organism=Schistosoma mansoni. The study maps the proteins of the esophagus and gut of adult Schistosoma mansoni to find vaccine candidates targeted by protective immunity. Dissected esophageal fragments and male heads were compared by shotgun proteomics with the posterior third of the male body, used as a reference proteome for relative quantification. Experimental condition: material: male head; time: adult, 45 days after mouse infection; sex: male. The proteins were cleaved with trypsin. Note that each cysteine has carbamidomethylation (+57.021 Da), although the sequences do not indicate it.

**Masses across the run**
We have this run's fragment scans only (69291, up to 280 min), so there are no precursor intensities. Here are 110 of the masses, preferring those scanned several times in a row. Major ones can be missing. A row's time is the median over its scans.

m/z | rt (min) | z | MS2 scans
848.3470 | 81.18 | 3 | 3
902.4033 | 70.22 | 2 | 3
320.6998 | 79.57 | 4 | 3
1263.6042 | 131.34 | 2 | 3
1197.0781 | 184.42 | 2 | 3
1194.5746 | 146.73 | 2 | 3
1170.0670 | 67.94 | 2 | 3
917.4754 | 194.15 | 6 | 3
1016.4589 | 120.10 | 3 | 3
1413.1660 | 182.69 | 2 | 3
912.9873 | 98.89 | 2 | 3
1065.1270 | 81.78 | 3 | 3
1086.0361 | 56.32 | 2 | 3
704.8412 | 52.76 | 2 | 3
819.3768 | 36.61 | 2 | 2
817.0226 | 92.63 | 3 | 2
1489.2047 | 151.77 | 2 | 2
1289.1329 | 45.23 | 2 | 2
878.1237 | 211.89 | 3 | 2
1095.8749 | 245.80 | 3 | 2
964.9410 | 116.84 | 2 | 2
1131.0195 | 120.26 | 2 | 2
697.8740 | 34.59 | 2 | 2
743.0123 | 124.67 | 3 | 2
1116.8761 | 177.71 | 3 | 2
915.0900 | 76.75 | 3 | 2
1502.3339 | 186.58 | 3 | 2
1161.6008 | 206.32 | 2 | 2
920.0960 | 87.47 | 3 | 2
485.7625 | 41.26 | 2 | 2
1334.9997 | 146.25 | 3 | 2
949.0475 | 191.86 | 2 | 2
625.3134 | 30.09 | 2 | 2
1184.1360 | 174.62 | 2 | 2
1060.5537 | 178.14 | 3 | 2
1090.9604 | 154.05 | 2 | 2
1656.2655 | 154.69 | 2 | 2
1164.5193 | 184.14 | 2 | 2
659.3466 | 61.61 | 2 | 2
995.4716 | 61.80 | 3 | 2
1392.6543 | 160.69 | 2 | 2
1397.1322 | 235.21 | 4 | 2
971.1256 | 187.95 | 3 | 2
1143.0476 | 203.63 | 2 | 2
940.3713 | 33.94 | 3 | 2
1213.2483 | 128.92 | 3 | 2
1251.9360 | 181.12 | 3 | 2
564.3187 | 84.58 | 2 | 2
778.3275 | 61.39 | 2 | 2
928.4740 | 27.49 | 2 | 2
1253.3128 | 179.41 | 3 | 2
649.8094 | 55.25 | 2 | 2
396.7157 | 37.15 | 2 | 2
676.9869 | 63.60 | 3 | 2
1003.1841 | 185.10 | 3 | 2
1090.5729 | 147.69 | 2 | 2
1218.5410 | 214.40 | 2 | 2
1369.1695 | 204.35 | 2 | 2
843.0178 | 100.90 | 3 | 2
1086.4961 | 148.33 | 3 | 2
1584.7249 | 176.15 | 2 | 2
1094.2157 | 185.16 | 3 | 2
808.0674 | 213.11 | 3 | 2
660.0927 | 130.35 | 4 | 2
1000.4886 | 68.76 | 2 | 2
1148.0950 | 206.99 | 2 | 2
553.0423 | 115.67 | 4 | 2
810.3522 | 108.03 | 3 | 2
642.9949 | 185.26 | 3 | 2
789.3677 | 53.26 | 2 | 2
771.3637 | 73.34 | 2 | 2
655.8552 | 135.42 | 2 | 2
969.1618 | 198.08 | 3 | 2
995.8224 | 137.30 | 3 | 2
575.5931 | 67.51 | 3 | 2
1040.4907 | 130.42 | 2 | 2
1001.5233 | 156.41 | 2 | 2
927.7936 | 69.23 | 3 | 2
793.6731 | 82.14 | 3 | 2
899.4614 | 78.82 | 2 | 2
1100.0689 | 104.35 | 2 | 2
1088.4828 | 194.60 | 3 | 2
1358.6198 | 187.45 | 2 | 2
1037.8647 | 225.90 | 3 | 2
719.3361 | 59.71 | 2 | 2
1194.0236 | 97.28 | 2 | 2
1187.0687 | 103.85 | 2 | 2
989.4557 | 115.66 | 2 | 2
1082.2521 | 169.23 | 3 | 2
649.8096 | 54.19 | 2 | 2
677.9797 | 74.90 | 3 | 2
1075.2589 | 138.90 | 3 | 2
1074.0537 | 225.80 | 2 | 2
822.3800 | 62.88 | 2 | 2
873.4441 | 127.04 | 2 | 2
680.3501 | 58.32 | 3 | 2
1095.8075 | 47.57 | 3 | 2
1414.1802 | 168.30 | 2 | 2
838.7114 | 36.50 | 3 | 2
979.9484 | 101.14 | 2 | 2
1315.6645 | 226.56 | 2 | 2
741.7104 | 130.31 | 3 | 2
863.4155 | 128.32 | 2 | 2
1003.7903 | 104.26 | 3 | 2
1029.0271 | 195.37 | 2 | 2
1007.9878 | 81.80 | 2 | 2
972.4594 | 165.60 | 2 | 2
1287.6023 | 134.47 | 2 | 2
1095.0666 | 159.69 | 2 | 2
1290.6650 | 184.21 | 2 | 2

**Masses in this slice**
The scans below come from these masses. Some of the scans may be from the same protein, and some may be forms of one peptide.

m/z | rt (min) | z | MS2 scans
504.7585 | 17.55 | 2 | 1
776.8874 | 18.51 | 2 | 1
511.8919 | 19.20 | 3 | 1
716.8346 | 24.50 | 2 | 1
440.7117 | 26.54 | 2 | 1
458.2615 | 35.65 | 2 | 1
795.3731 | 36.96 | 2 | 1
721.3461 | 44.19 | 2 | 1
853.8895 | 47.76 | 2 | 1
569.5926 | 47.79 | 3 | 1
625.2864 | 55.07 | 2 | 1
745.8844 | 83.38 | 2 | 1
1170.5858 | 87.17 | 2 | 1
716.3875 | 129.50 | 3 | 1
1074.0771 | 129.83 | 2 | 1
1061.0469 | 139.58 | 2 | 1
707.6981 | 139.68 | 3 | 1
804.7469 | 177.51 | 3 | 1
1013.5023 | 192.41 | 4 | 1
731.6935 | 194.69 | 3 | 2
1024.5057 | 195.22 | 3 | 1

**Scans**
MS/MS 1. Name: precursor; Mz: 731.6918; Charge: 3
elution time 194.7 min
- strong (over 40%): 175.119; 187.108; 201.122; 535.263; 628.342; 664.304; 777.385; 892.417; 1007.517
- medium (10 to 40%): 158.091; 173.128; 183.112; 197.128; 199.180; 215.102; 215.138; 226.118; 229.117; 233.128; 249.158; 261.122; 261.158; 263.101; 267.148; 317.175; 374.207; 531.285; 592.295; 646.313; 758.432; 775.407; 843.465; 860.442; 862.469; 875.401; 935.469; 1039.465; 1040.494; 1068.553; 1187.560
Matched peaks: 175.119 y1 +R; 535.263 y4 +SCL; 664.304 y5 +E; 777.385 y6 +L; 892.417 y7 +D; 215.102 b2 +DV; 860.442 b8; 1007.517 b9 +F; 158.091 y1-17; 875.401 y7-17; 187.108 a2; 201.122 int DL-28; 229.117 int DL; 233.128 int PY-28; 261.122 int PY; 261.158 int LF; 263.101 int FD; 374.207 int PYL
Top hit: DVSGKPYLFFFDLESCLR
Posterior probability: 0.90
Protein: Choline transporter-like protein (A0A5K4F551)

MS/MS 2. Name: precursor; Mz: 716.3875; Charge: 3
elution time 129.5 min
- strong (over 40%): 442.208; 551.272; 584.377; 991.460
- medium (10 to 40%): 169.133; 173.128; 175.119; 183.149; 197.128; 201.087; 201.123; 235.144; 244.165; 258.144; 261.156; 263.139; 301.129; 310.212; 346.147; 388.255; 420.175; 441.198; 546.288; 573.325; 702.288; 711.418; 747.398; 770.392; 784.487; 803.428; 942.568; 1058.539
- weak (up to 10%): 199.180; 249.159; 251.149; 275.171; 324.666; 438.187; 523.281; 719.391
Matched peaks: 275.171 y2 +QK; 388.255 y3 +I; 244.165 y4^2 +V; 584.377 y5 +P; 784.487 y7 +SL; 942.568 y9 +SA; 301.129 b2 +HY; 438.187 b3 +H; 551.272 b4 +L; 324.666 b5^2 +P; 747.398 b6 +V; 991.460 b8 +ED; 258.144 y2-17; 420.175 b3-18; 169.133 int PV-28; 173.128 int SL-28; 197.128 int PV; 201.123 int SL; 251.149 int HL; 310.212 int LPV; 441.198 int PVED
Top hit: HYHLPVEDLTSASLPVIQK
Posterior probability: 0.99
Protein: Putative dual-specificity phosphatase (G4VR73)

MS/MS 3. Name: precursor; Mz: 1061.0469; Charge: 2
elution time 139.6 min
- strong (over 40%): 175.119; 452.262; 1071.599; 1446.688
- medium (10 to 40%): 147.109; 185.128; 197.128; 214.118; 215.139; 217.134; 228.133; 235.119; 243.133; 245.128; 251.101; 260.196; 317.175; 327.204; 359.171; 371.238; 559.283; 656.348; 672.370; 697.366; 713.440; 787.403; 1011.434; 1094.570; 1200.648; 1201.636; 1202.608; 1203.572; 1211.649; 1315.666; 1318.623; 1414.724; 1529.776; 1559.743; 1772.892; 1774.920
Matched peaks: 175.119 y1 +R; 713.440 y6; 1071.599 y9 +PNF; 1200.648 y10 +E; 1315.666 y11 +D; 1414.724 y12 +V; 1772.892 y15 +PFN; 359.171 int PFN
Top hit: KGYPFNVDEPNFPLTNLR
Posterior probability: 0.90
Protein: Sodium/potassium-transporting ATPase subunit alpha (A0A3Q0KLP2)

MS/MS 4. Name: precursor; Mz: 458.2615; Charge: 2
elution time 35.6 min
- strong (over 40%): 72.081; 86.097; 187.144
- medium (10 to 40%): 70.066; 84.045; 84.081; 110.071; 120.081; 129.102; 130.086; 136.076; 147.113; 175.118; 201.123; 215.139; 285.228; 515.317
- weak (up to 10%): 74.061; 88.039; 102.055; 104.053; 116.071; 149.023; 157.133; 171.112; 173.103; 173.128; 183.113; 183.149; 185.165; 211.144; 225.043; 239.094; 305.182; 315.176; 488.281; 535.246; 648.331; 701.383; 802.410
Matched peaks: 147.113 y1 +K; 305.182 y3 +GT; 515.317 y5 +PI; 701.383 y7 +AD; 215.139 b2 +TI; 129.102 y1-18; 130.086 y1-17; 201.123 y4-17^2; 74.061 a1; 187.144 a2; 171.112 int IG; 183.149 int PI-28; 211.144 int PI; 70.066 P immonium; 84.081 K-17 immonium; 86.097 L/I immonium; 88.039 D immonium
Top hit: TIADPIGTK
Posterior probability: 0.99
Protein: Choline transporter-like protein (A0A5K4F551)

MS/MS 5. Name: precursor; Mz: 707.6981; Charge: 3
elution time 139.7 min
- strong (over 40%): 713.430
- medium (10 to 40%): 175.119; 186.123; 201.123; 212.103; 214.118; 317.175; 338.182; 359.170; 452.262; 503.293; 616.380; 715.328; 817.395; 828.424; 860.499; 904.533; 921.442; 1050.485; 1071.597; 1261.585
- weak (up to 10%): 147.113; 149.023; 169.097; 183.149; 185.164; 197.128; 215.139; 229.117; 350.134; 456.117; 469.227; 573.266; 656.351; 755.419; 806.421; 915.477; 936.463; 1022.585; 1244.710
Same neutral mass as scan 3, in a different charge state and at about the same time. The peaks in common include that scan's y1, y6 and y9.
Matched peaks: 175.119 y1 +R; 503.293 y4 +TNL; 616.380 y5 +L; 713.430 y6 +P; 860.499 y7 +F; 1071.597 y9 +PN; 186.123 b2 +KG; 806.421 b7; 921.442 b8 +D; 1050.485 b9 +E; 1261.585 b11 +PN; 169.097 b2-17; 197.128 int LT-18; 212.103 int PN; 214.118 int NV; 215.139 int LT; 359.170 int PFN; 573.266 int PFNVD
Top hit: KGYPFNVDEPNFPLTNLR
Posterior probability: 0.99
Protein: Sodium/potassium-transporting ATPase subunit alpha (A0A3Q0KLP2)

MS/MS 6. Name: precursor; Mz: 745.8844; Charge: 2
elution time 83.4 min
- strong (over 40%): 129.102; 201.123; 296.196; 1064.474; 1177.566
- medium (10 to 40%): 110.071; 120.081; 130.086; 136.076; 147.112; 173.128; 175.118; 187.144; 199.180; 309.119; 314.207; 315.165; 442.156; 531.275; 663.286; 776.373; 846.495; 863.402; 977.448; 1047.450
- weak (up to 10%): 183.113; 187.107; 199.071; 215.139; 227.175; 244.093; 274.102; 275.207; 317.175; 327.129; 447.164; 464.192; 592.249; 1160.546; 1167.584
Matched peaks: 175.118 y1 +R; 464.192 y3 +CE; 592.249 y4 +Q; 663.286 y5 +A; 776.373 y6 +I; 863.402 y7 +S; 977.448 y8 +N; 1064.474 y9 +S; 1177.566 y10 +I; 201.123 b2 +IS; 314.207 b3 +I; 447.164 y3-17; 1047.450 y9-17; 1160.546 y10-17; 183.113 b2-18; 296.196 b3-18; 173.128 a2; 199.180 int II-28; 227.175 int II; 315.165 int ISN
Top hit: ISIISNSIAQCER
Posterior probability: 0.99
Protein: Leucine-rich repeat-containing protein 57 (A0A3Q0KPM4)

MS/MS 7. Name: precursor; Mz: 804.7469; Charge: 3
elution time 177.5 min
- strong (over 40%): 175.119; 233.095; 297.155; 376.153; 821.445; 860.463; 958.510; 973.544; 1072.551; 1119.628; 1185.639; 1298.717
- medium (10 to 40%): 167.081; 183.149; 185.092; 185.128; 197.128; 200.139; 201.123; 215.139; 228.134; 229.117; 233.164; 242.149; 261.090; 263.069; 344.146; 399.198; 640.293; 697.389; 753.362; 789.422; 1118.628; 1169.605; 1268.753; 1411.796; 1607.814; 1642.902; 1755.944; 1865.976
Matched peaks: 175.119 y1 +R; 821.445 y7; 958.510 y8 +H; 1072.551 y9 +N; 1185.639 y10 +L; 1298.717 y11 +L; 1411.796 y12 +I; 261.090 b2 +EM; 697.389 y12-18^2; 1865.976 y16-17; 753.362 b7-18; 233.095 a2; 200.139 int LN-28; 201.123 int ID-28; 228.134 int LN; 229.117 int ID; 242.149 int QI; 297.155 int PAQ; 344.146 int IDD; 640.293 int PAQIDD
Top hit: EMTPAQIDDILLNHSEIVFAR
Posterior probability: 0.90
Protein: Sodium/potassium-transporting ATPase subunit alpha (A0A3Q0KLP2)

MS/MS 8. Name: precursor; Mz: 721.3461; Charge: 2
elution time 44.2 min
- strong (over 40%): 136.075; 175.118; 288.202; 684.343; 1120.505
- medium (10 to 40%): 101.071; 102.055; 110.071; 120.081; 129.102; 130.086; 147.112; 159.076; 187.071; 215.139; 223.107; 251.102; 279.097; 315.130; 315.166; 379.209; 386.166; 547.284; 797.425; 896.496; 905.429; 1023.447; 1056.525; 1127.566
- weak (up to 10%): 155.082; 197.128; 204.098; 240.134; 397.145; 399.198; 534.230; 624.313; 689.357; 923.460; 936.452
Matched peaks: 175.118 y1 +R; 288.202 y2 +L; 547.284 y5 +GSD; 684.343 y6 +H; 797.425 y7 +I; 896.496 y8 +V; 1056.525 y9 +C; 1127.566 y10 +A; 187.071 b2 +DA; 315.130 b3 +Q; 386.166 b4 +A; 159.076 a2; 397.145 int HGSD; 101.071 Q immonium; 110.071 H immonium
Top hit: DAQACVIHGSDLR
Posterior probability: 0.99
Protein: Sodium/potassium-transporting ATPase subunit alpha (A0A3Q0KLP2)

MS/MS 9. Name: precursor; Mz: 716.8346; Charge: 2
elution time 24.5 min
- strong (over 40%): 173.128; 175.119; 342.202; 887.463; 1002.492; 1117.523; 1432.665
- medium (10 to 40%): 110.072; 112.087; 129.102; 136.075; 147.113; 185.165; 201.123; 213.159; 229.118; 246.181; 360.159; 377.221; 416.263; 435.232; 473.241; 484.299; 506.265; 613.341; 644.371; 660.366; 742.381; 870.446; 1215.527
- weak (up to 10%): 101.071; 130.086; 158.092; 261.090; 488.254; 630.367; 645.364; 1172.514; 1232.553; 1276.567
Matched peaks: 175.119 y1 +R; 630.367 y5; 887.463 y7 +QE; 1002.492 y8 +D; 1117.523 y9 +D; 1232.553 y10 +D; 201.123 b2 +SI; 158.092 y1-17; 484.299 y4-17; 613.341 y5-17; 742.381 y6-17; 870.446 y7-17; 435.232 y7-18^2; 1215.527 y10-17; 173.128 a2; 1432.665 parent; 229.118 int ID; 101.071 Q immonium; 112.087 R-17 immonium
Top hit: SIDDDQEEAVRR
Posterior probability: 0.99
Protein: Putative dual-specificity phosphatase (G4VR73)

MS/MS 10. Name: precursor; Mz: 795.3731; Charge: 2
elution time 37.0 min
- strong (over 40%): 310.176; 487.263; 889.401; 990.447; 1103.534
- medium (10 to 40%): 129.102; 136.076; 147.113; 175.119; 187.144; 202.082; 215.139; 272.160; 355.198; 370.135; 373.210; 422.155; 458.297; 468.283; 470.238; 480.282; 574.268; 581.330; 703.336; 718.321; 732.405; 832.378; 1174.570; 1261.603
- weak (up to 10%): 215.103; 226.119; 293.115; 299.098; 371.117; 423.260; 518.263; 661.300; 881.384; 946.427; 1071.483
Matched peaks: 175.119 y1 +R; 487.263 y4 +PQS; 703.336 y6 +SE; 832.378 y7 +E; 889.401 y8 +G; 990.447 y9 +T; 1103.534 y10 +L; 1174.570 y11 +A; 1261.603 y12 +S; 215.103 b2 +VD; 470.238 y4-17; 187.144 int LT-28; 202.082 int NS; 215.139 int LT; 226.119 int PQ; 272.160 int SAL; 373.210 int SALT
Top hit: VDNSALTGESEPQSR
Posterior probability: 0.99
Protein: Sodium/potassium-transporting ATPase subunit alpha (A0A3Q0KLP2)

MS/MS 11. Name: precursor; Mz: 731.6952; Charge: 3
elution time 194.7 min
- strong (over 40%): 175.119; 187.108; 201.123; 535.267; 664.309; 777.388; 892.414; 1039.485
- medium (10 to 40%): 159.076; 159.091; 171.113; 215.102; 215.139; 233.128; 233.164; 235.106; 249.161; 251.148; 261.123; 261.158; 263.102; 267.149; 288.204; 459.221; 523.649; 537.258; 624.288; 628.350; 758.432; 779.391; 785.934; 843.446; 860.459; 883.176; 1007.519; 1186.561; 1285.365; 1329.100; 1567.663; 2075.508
The same precursor as scan 1 and at about the same time. Shared peaks include scan 1's b2, b8, b9, y1, y4, y5, y6 and y7.
Matched peaks: 175.119 y1 +R; 288.204 y2 +L; 535.267 y4 +SC; 664.309 y5 +E; 777.388 y6 +L; 892.414 y7 +D; 1039.485 y8 +F; 1186.561 y9 +F; 215.102 b2 +DV; 860.459 b8; 1007.519 b9 +F; 187.108 a2; 233.128 int PY-28; 233.164 int LF-28; 235.106 int FD-28; 261.123 int PY; 261.158 int LF; 263.102 int FD
Top hit: DVSGKPYLFFFDLESCLR
Posterior probability: 0.99
Protein: Choline transporter-like protein (A0A5K4F551)

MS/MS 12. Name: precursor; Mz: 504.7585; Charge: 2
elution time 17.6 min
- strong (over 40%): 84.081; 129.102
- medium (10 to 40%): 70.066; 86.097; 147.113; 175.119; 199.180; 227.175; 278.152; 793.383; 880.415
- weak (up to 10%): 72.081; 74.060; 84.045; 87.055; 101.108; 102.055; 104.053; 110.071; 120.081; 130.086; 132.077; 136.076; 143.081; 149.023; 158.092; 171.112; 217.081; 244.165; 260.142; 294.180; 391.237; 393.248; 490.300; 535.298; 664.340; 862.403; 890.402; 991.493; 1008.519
Matched peaks: 175.119 y1 +R; 535.298 y4 +FNV; 664.340 y5 +E; 793.383 y6 +E; 880.415 y7 +S; 158.092 y1-17; 862.403 y7-18; 101.108 a1; 72.081 V immonium; 84.045 E-18 immonium; 84.081 K-17 immonium; 87.055 N immonium; 102.055 E immonium; 120.081 F immonium
Top hit: KSEEFNVR
Posterior probability: 0.99
Protein: Choline transporter-like protein (A0A5K4F551)

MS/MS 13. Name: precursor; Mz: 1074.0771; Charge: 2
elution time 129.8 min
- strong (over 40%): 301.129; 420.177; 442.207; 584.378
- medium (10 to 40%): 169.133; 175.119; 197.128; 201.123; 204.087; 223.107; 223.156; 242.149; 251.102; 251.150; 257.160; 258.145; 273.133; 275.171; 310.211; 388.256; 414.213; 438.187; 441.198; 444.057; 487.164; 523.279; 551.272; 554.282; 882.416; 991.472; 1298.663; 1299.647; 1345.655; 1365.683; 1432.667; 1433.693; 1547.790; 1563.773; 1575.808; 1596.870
Same neutral mass as scan 2, at another charge and at about the same time. Shared peaks include scan 2's b2, b3, b4, b8, y2, y3 and y5.
Matched peaks: 275.171 y2 +QK; 388.256 y3 +I; 584.378 y5 +PV; 1596.870 y15; 301.129 b2 +HY; 438.187 b3 +H; 551.272 b4 +L; 991.472 b8; 1563.773 b14; 257.160 y2-18; 258.145 y2-17; 420.177 b3-18; 1345.655 b12-18; 1432.667 b13-18; 273.133 a2; 523.279 a4; 169.133 int PV-28; 197.128 int PV; 201.123 int SL; 223.156 int HL-28; 242.149 int IQ; 251.150 int HL; 310.211 int LPV; 414.213 int YHL; 441.198 int PVED; 554.282 int PVEDL
Top hit: HYHLPVEDLTSASLPVIQK
Posterior probability: 0.90
Protein: Putative dual-specificity phosphatase (G4VR73)

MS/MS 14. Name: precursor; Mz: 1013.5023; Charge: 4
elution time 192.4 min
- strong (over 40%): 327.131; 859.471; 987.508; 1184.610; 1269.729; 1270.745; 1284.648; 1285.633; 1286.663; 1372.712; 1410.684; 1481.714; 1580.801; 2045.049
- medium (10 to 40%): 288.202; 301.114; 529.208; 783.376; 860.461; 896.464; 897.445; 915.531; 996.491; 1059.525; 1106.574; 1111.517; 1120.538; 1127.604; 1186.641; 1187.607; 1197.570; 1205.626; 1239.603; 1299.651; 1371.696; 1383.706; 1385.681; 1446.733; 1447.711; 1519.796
Matched peaks: 783.376 y7; 896.464 y8 +I; 1059.525 y9 +Y; 1187.607 y10 +Q; 1284.648 y11 +P; 1383.706 y12 +V; 529.208 b4-18
Top hit: EKCELGYLVDNAGITHIITLCHEVPQYISDFTSVK with an M+1 precursor
Posterior probability: 0.35
Lower-ranked matches: EKCELGYLVDN(deam)AGITHIITLCHEVPQYISDFTSVK, 0.25
The 1 Da shift has two readings: isotope or deamidation.
Protein: Putative dual-specificity phosphatase (G4VR73), if the peptide is right

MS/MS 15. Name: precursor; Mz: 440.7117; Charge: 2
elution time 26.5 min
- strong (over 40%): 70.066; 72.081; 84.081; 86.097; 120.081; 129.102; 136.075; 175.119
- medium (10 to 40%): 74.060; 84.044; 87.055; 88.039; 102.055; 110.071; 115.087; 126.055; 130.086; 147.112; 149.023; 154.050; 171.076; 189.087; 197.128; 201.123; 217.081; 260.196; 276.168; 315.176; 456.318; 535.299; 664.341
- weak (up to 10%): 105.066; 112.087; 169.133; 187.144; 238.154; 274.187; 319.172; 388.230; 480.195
Against scan 12, this peptide measures about 128.09 Da lighter. Shared peaks include that scan's y1, y4 and y5.
Matched peaks: 175.119 y1 +R; 274.187 y2 +V; 388.230 y3 +N; 535.299 y4 +F; 664.341 y5 +E; 217.081 b2 +SE; 189.087 a2; 72.081 V immonium; 84.044 E-18 immonium; 87.055 N immonium; 102.055 E immonium; 112.087 R-17 immonium; 120.081 F immonium
Top hit: SEEFNVR
Posterior probability: 0.99
Protein: Choline transporter-like protein (A0A5K4F551)

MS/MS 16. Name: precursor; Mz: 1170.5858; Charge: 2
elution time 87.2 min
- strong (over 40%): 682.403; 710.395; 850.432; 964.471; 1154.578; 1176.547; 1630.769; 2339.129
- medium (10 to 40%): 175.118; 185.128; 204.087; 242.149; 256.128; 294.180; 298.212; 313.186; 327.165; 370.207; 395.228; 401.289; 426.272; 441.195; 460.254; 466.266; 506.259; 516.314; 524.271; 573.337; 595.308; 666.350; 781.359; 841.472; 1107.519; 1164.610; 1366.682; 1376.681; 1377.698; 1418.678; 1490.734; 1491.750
Matched peaks: 294.180 y2 +FK; 395.228 y3 +T; 524.271 y4 +E; 595.308 y5 +A; 666.350 y6 +A; 850.432 y8 +PS; 964.471 y9 +N; 1176.547 y11 +PD; 1418.678 y13 +KN; 1630.769 y15 +PD; 185.128 b2 +LA; 298.212 b3 +L; 426.272 b4 +Q; 573.337 b5 +F; 710.395 b6 +H; 1164.610 b10; 1376.681 b12 +PD; 1490.734 b13 +N; 506.259 y4-18; 682.403 a6; 242.149 int LQ; 256.128 int PSA; 313.186 int ALQ; 327.165 int PSAA; 460.254 int ALQF; 1491.750 b13 iso1
Top hit: LALQFHPDKNPDNPSAAETFK
Posterior probability: 0.99
Protein: J domain-containing protein (A0A5K4FAX5)

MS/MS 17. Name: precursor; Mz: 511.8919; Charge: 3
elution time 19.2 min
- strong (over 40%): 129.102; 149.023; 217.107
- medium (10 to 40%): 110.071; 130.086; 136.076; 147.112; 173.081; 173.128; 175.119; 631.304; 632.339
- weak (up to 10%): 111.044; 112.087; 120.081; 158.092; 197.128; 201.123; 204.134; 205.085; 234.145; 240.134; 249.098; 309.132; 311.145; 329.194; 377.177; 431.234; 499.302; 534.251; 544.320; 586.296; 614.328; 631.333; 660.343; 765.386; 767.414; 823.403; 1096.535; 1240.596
Matched peaks: 147.112 y1 +K; 234.145 y2 +S; 129.102 y1-18; 130.086 y1-17; 1096.535 y9-64; 1240.596 y11-64; 112.087 R-17 immonium; 136.076 Y immonium
Top hit: NDGSAERPYYM(ox)SK
Posterior probability: 0.60
Protein: Choline transporter-like protein (A0A5K4F551), if the peptide is right

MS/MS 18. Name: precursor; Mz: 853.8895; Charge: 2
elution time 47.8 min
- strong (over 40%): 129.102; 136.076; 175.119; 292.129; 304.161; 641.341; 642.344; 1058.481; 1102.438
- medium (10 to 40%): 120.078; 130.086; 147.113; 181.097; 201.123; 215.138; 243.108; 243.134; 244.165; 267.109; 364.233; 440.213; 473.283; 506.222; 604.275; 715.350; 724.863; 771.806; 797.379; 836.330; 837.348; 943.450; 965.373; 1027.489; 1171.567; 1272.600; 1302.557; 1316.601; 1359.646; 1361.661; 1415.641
Matched peaks: 175.119 y1 +R; 304.161 y2 +E; 506.222 y4 +SD; 836.330 y7 +TND; 965.373 y8 +E; 1102.438 y9 +H; 1302.557 y11 +SI; 1415.641 y12 +L; 292.129 b2 +YQ; 136.076 Y immonium
Top hit: YQLSIHETNDSDER
Posterior probability: 0.90
Protein: Sodium/potassium-transporting ATPase subunit alpha (A0A3Q0KLP2)

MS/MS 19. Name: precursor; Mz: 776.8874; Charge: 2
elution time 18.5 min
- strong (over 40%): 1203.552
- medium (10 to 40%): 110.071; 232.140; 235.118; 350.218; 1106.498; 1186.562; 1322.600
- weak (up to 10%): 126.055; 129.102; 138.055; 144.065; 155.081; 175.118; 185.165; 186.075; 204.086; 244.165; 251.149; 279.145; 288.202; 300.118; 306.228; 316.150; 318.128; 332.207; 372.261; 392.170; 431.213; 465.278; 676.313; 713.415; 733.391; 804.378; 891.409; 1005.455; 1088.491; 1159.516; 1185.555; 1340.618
Matched peaks: 175.118 y1 +R; 232.140 y2 +G; 392.170 y3 +C; 676.313 y6 +GQV; 804.378 y7 +Q; 891.409 y8 +S; 1005.455 y9 +N; 1106.498 y10 +T; 1203.552 y11 +P; 1340.618 y12 +H; 350.218 b3 +VIH; 1088.491 y10-18; 1322.600 y12-18; 332.207 b3-18; 185.165 a2; 235.118 int HP; 251.149 int IH; 110.071 H immonium
Top hit: VIHPTNSQGQVCGR
Posterior probability: 0.99
Protein: Choline transporter-like protein (A0A5K4F551)

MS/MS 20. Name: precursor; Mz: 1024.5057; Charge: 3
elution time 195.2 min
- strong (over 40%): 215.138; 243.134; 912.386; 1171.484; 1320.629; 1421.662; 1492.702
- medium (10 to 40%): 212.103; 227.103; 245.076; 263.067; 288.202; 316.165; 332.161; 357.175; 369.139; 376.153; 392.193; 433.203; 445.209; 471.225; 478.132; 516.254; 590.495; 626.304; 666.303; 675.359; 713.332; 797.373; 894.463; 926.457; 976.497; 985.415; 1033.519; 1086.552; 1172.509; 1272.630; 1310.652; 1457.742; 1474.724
Matched peaks: 392.193 y3 +NMK; 626.304 y5 +SF; 797.373 y7 +GN; 912.386 y8 +D; 1171.484 y10 +CV; 243.134 b2 +LE; 357.175 b3 +N; 1272.630 b11; 926.457 b8-18; 215.138 a2
Top hit: LENFPTELLTNSQVSLICVDGNSFNMK with an M+1 precursor
Posterior probability: 0.85
Protein: Leucine-rich repeat-containing protein 57 (A0A3Q0KPM4)

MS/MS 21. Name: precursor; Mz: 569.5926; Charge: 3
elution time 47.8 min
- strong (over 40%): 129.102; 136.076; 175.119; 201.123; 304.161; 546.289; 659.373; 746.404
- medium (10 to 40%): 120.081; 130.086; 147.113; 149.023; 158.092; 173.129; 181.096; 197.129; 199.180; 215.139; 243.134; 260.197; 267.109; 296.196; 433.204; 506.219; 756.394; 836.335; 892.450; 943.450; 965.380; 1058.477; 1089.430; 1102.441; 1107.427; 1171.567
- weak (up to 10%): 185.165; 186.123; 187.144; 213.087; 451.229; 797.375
Same neutral mass as scan 18, at another charge and at about the same time. Shared peaks include scan 18's y1, y2, y4, y7, y8 and y9.
Matched peaks: 175.119 y1 +R; 304.161 y2 +E; 506.219 y4 +SD; 836.335 y7 +TND; 965.380 y8 +E; 1102.441 y9 +H; 158.092 y1-17; 136.076 Y immonium
Top hit: YQLSIHETNDSDER
Posterior probability: 0.90
Protein: Sodium/potassium-transporting ATPase subunit alpha (A0A3Q0KLP2)

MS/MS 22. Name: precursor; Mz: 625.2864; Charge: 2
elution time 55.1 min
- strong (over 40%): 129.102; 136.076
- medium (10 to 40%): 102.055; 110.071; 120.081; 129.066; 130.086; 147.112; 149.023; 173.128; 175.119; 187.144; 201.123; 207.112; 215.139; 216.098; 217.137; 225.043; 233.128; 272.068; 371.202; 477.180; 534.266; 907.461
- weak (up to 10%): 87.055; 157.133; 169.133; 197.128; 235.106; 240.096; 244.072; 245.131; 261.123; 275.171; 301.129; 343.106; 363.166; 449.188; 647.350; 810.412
Matched peaks: 147.112 y1 +K; 371.202 y3 +HS; 534.266 y4 +Y; 647.350 y5 +I; 810.412 y6 +Y; 907.461 y7 +P; 272.068 b2 +(pyro)-QC; 343.106 b3 +A; 129.102 y1-18; 130.086 y1-17; 244.072 a2; 110.071 H immonium; 136.076 Y immonium
Top hit: (pyro)-QCAPYIYHSK
Posterior probability: 0.99
Protein: Choline transporter-like protein (A0A5K4F551)

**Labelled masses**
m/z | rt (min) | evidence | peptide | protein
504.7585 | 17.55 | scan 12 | KSEEFNVR | Choline transporter-like protein (A0A5K4F551)
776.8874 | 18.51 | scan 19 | VIHPTNSQGQVCGR | Choline transporter-like protein (A0A5K4F551)
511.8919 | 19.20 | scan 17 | NDGSAERPYYM(ox)SK (uncertain) | Choline transporter-like protein (A0A5K4F551), if the peptide is right
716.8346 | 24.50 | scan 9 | SIDDDQEEAVRR | Putative dual-specificity phosphatase (G4VR73)
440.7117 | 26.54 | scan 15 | SEEFNVR | Choline transporter-like protein (A0A5K4F551)
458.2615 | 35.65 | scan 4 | TIADPIGTK | Choline transporter-like protein (A0A5K4F551)
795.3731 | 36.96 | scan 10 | VDNSALTGESEPQSR | Sodium/potassium-transporting ATPase subunit alpha (A0A3Q0KLP2)
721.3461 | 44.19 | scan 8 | DAQACVIHGSDLR | Sodium/potassium-transporting ATPase subunit alpha (A0A3Q0KLP2)
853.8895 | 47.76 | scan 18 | YQLSIHETNDSDER | Sodium/potassium-transporting ATPase subunit alpha (A0A3Q0KLP2)
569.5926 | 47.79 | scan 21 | YQLSIHETNDSDER | Sodium/potassium-transporting ATPase subunit alpha (A0A3Q0KLP2)
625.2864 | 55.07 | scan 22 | (pyro)-QCAPYIYHSK | Choline transporter-like protein (A0A5K4F551)
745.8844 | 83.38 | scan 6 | ISIISNSIAQCER | Leucine-rich repeat-containing protein 57 (A0A3Q0KPM4)
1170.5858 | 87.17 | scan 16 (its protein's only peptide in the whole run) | LALQFHPDKNPDNPSAAETFK | J domain-containing protein (A0A5K4FAX5) (rests on one peptide)
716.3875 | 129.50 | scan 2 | HYHLPVEDLTSASLPVIQK | Putative dual-specificity phosphatase (G4VR73)
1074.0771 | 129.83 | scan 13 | HYHLPVEDLTSASLPVIQK | Putative dual-specificity phosphatase (G4VR73)
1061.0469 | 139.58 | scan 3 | KGYPFNVDEPNFPLTNLR | Sodium/potassium-transporting ATPase subunit alpha (A0A3Q0KLP2)
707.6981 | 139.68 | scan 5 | KGYPFNVDEPNFPLTNLR | Sodium/potassium-transporting ATPase subunit alpha (A0A3Q0KLP2)
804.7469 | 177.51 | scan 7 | EMTPAQIDDILLNHSEIVFAR | Sodium/potassium-transporting ATPase subunit alpha (A0A3Q0KLP2)
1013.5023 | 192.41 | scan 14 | EKCELGYLVDNAGITHIITLCHEVPQYISDFTSVK with an M+1 precursor (only a guess) | Putative dual-specificity phosphatase (G4VR73), if the peptide is right
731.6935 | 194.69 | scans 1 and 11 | DVSGKPYLFFFDLESCLR | Choline transporter-like protein (A0A5K4F551)
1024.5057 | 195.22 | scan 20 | LENFPTELLTNSQVSLICVDGNSFNMK with an M+1 precursor | Leucine-rich repeat-containing protein 57 (A0A3Q0KPM4)

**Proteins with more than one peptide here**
- Scans 1, 4, 11, 12, 15, 19 and 22: 6 peptides of Choline transporter-like protein (A0A5K4F551). These scans cover residues 58-89, 123-130, 159-168 and 390-398 of its 725 residues. Scan 17 may belong here too.
- Scans 2, 9 and 13: 2 peptides of Putative dual-specificity phosphatase (G4VR73). These scans cover residues 58-76 and 132-143 of its 150 residues. Scan 14 may belong here too.
- Scans 3, 5, 7, 8, 10, 18 and 21: 5 peptides of Sodium/potassium-transporting ATPase subunit alpha (A0A3Q0KLP2). These scans cover residues 209-223, 484-497, 562-579 and 654-687 of its 1019 residues.
- Scans 6 and 20: 2 peptides of Leucine-rich repeat-containing protein 57 (A0A3Q0KPM4). These scans cover residues 168-180 and 193-219 of its 242 residues.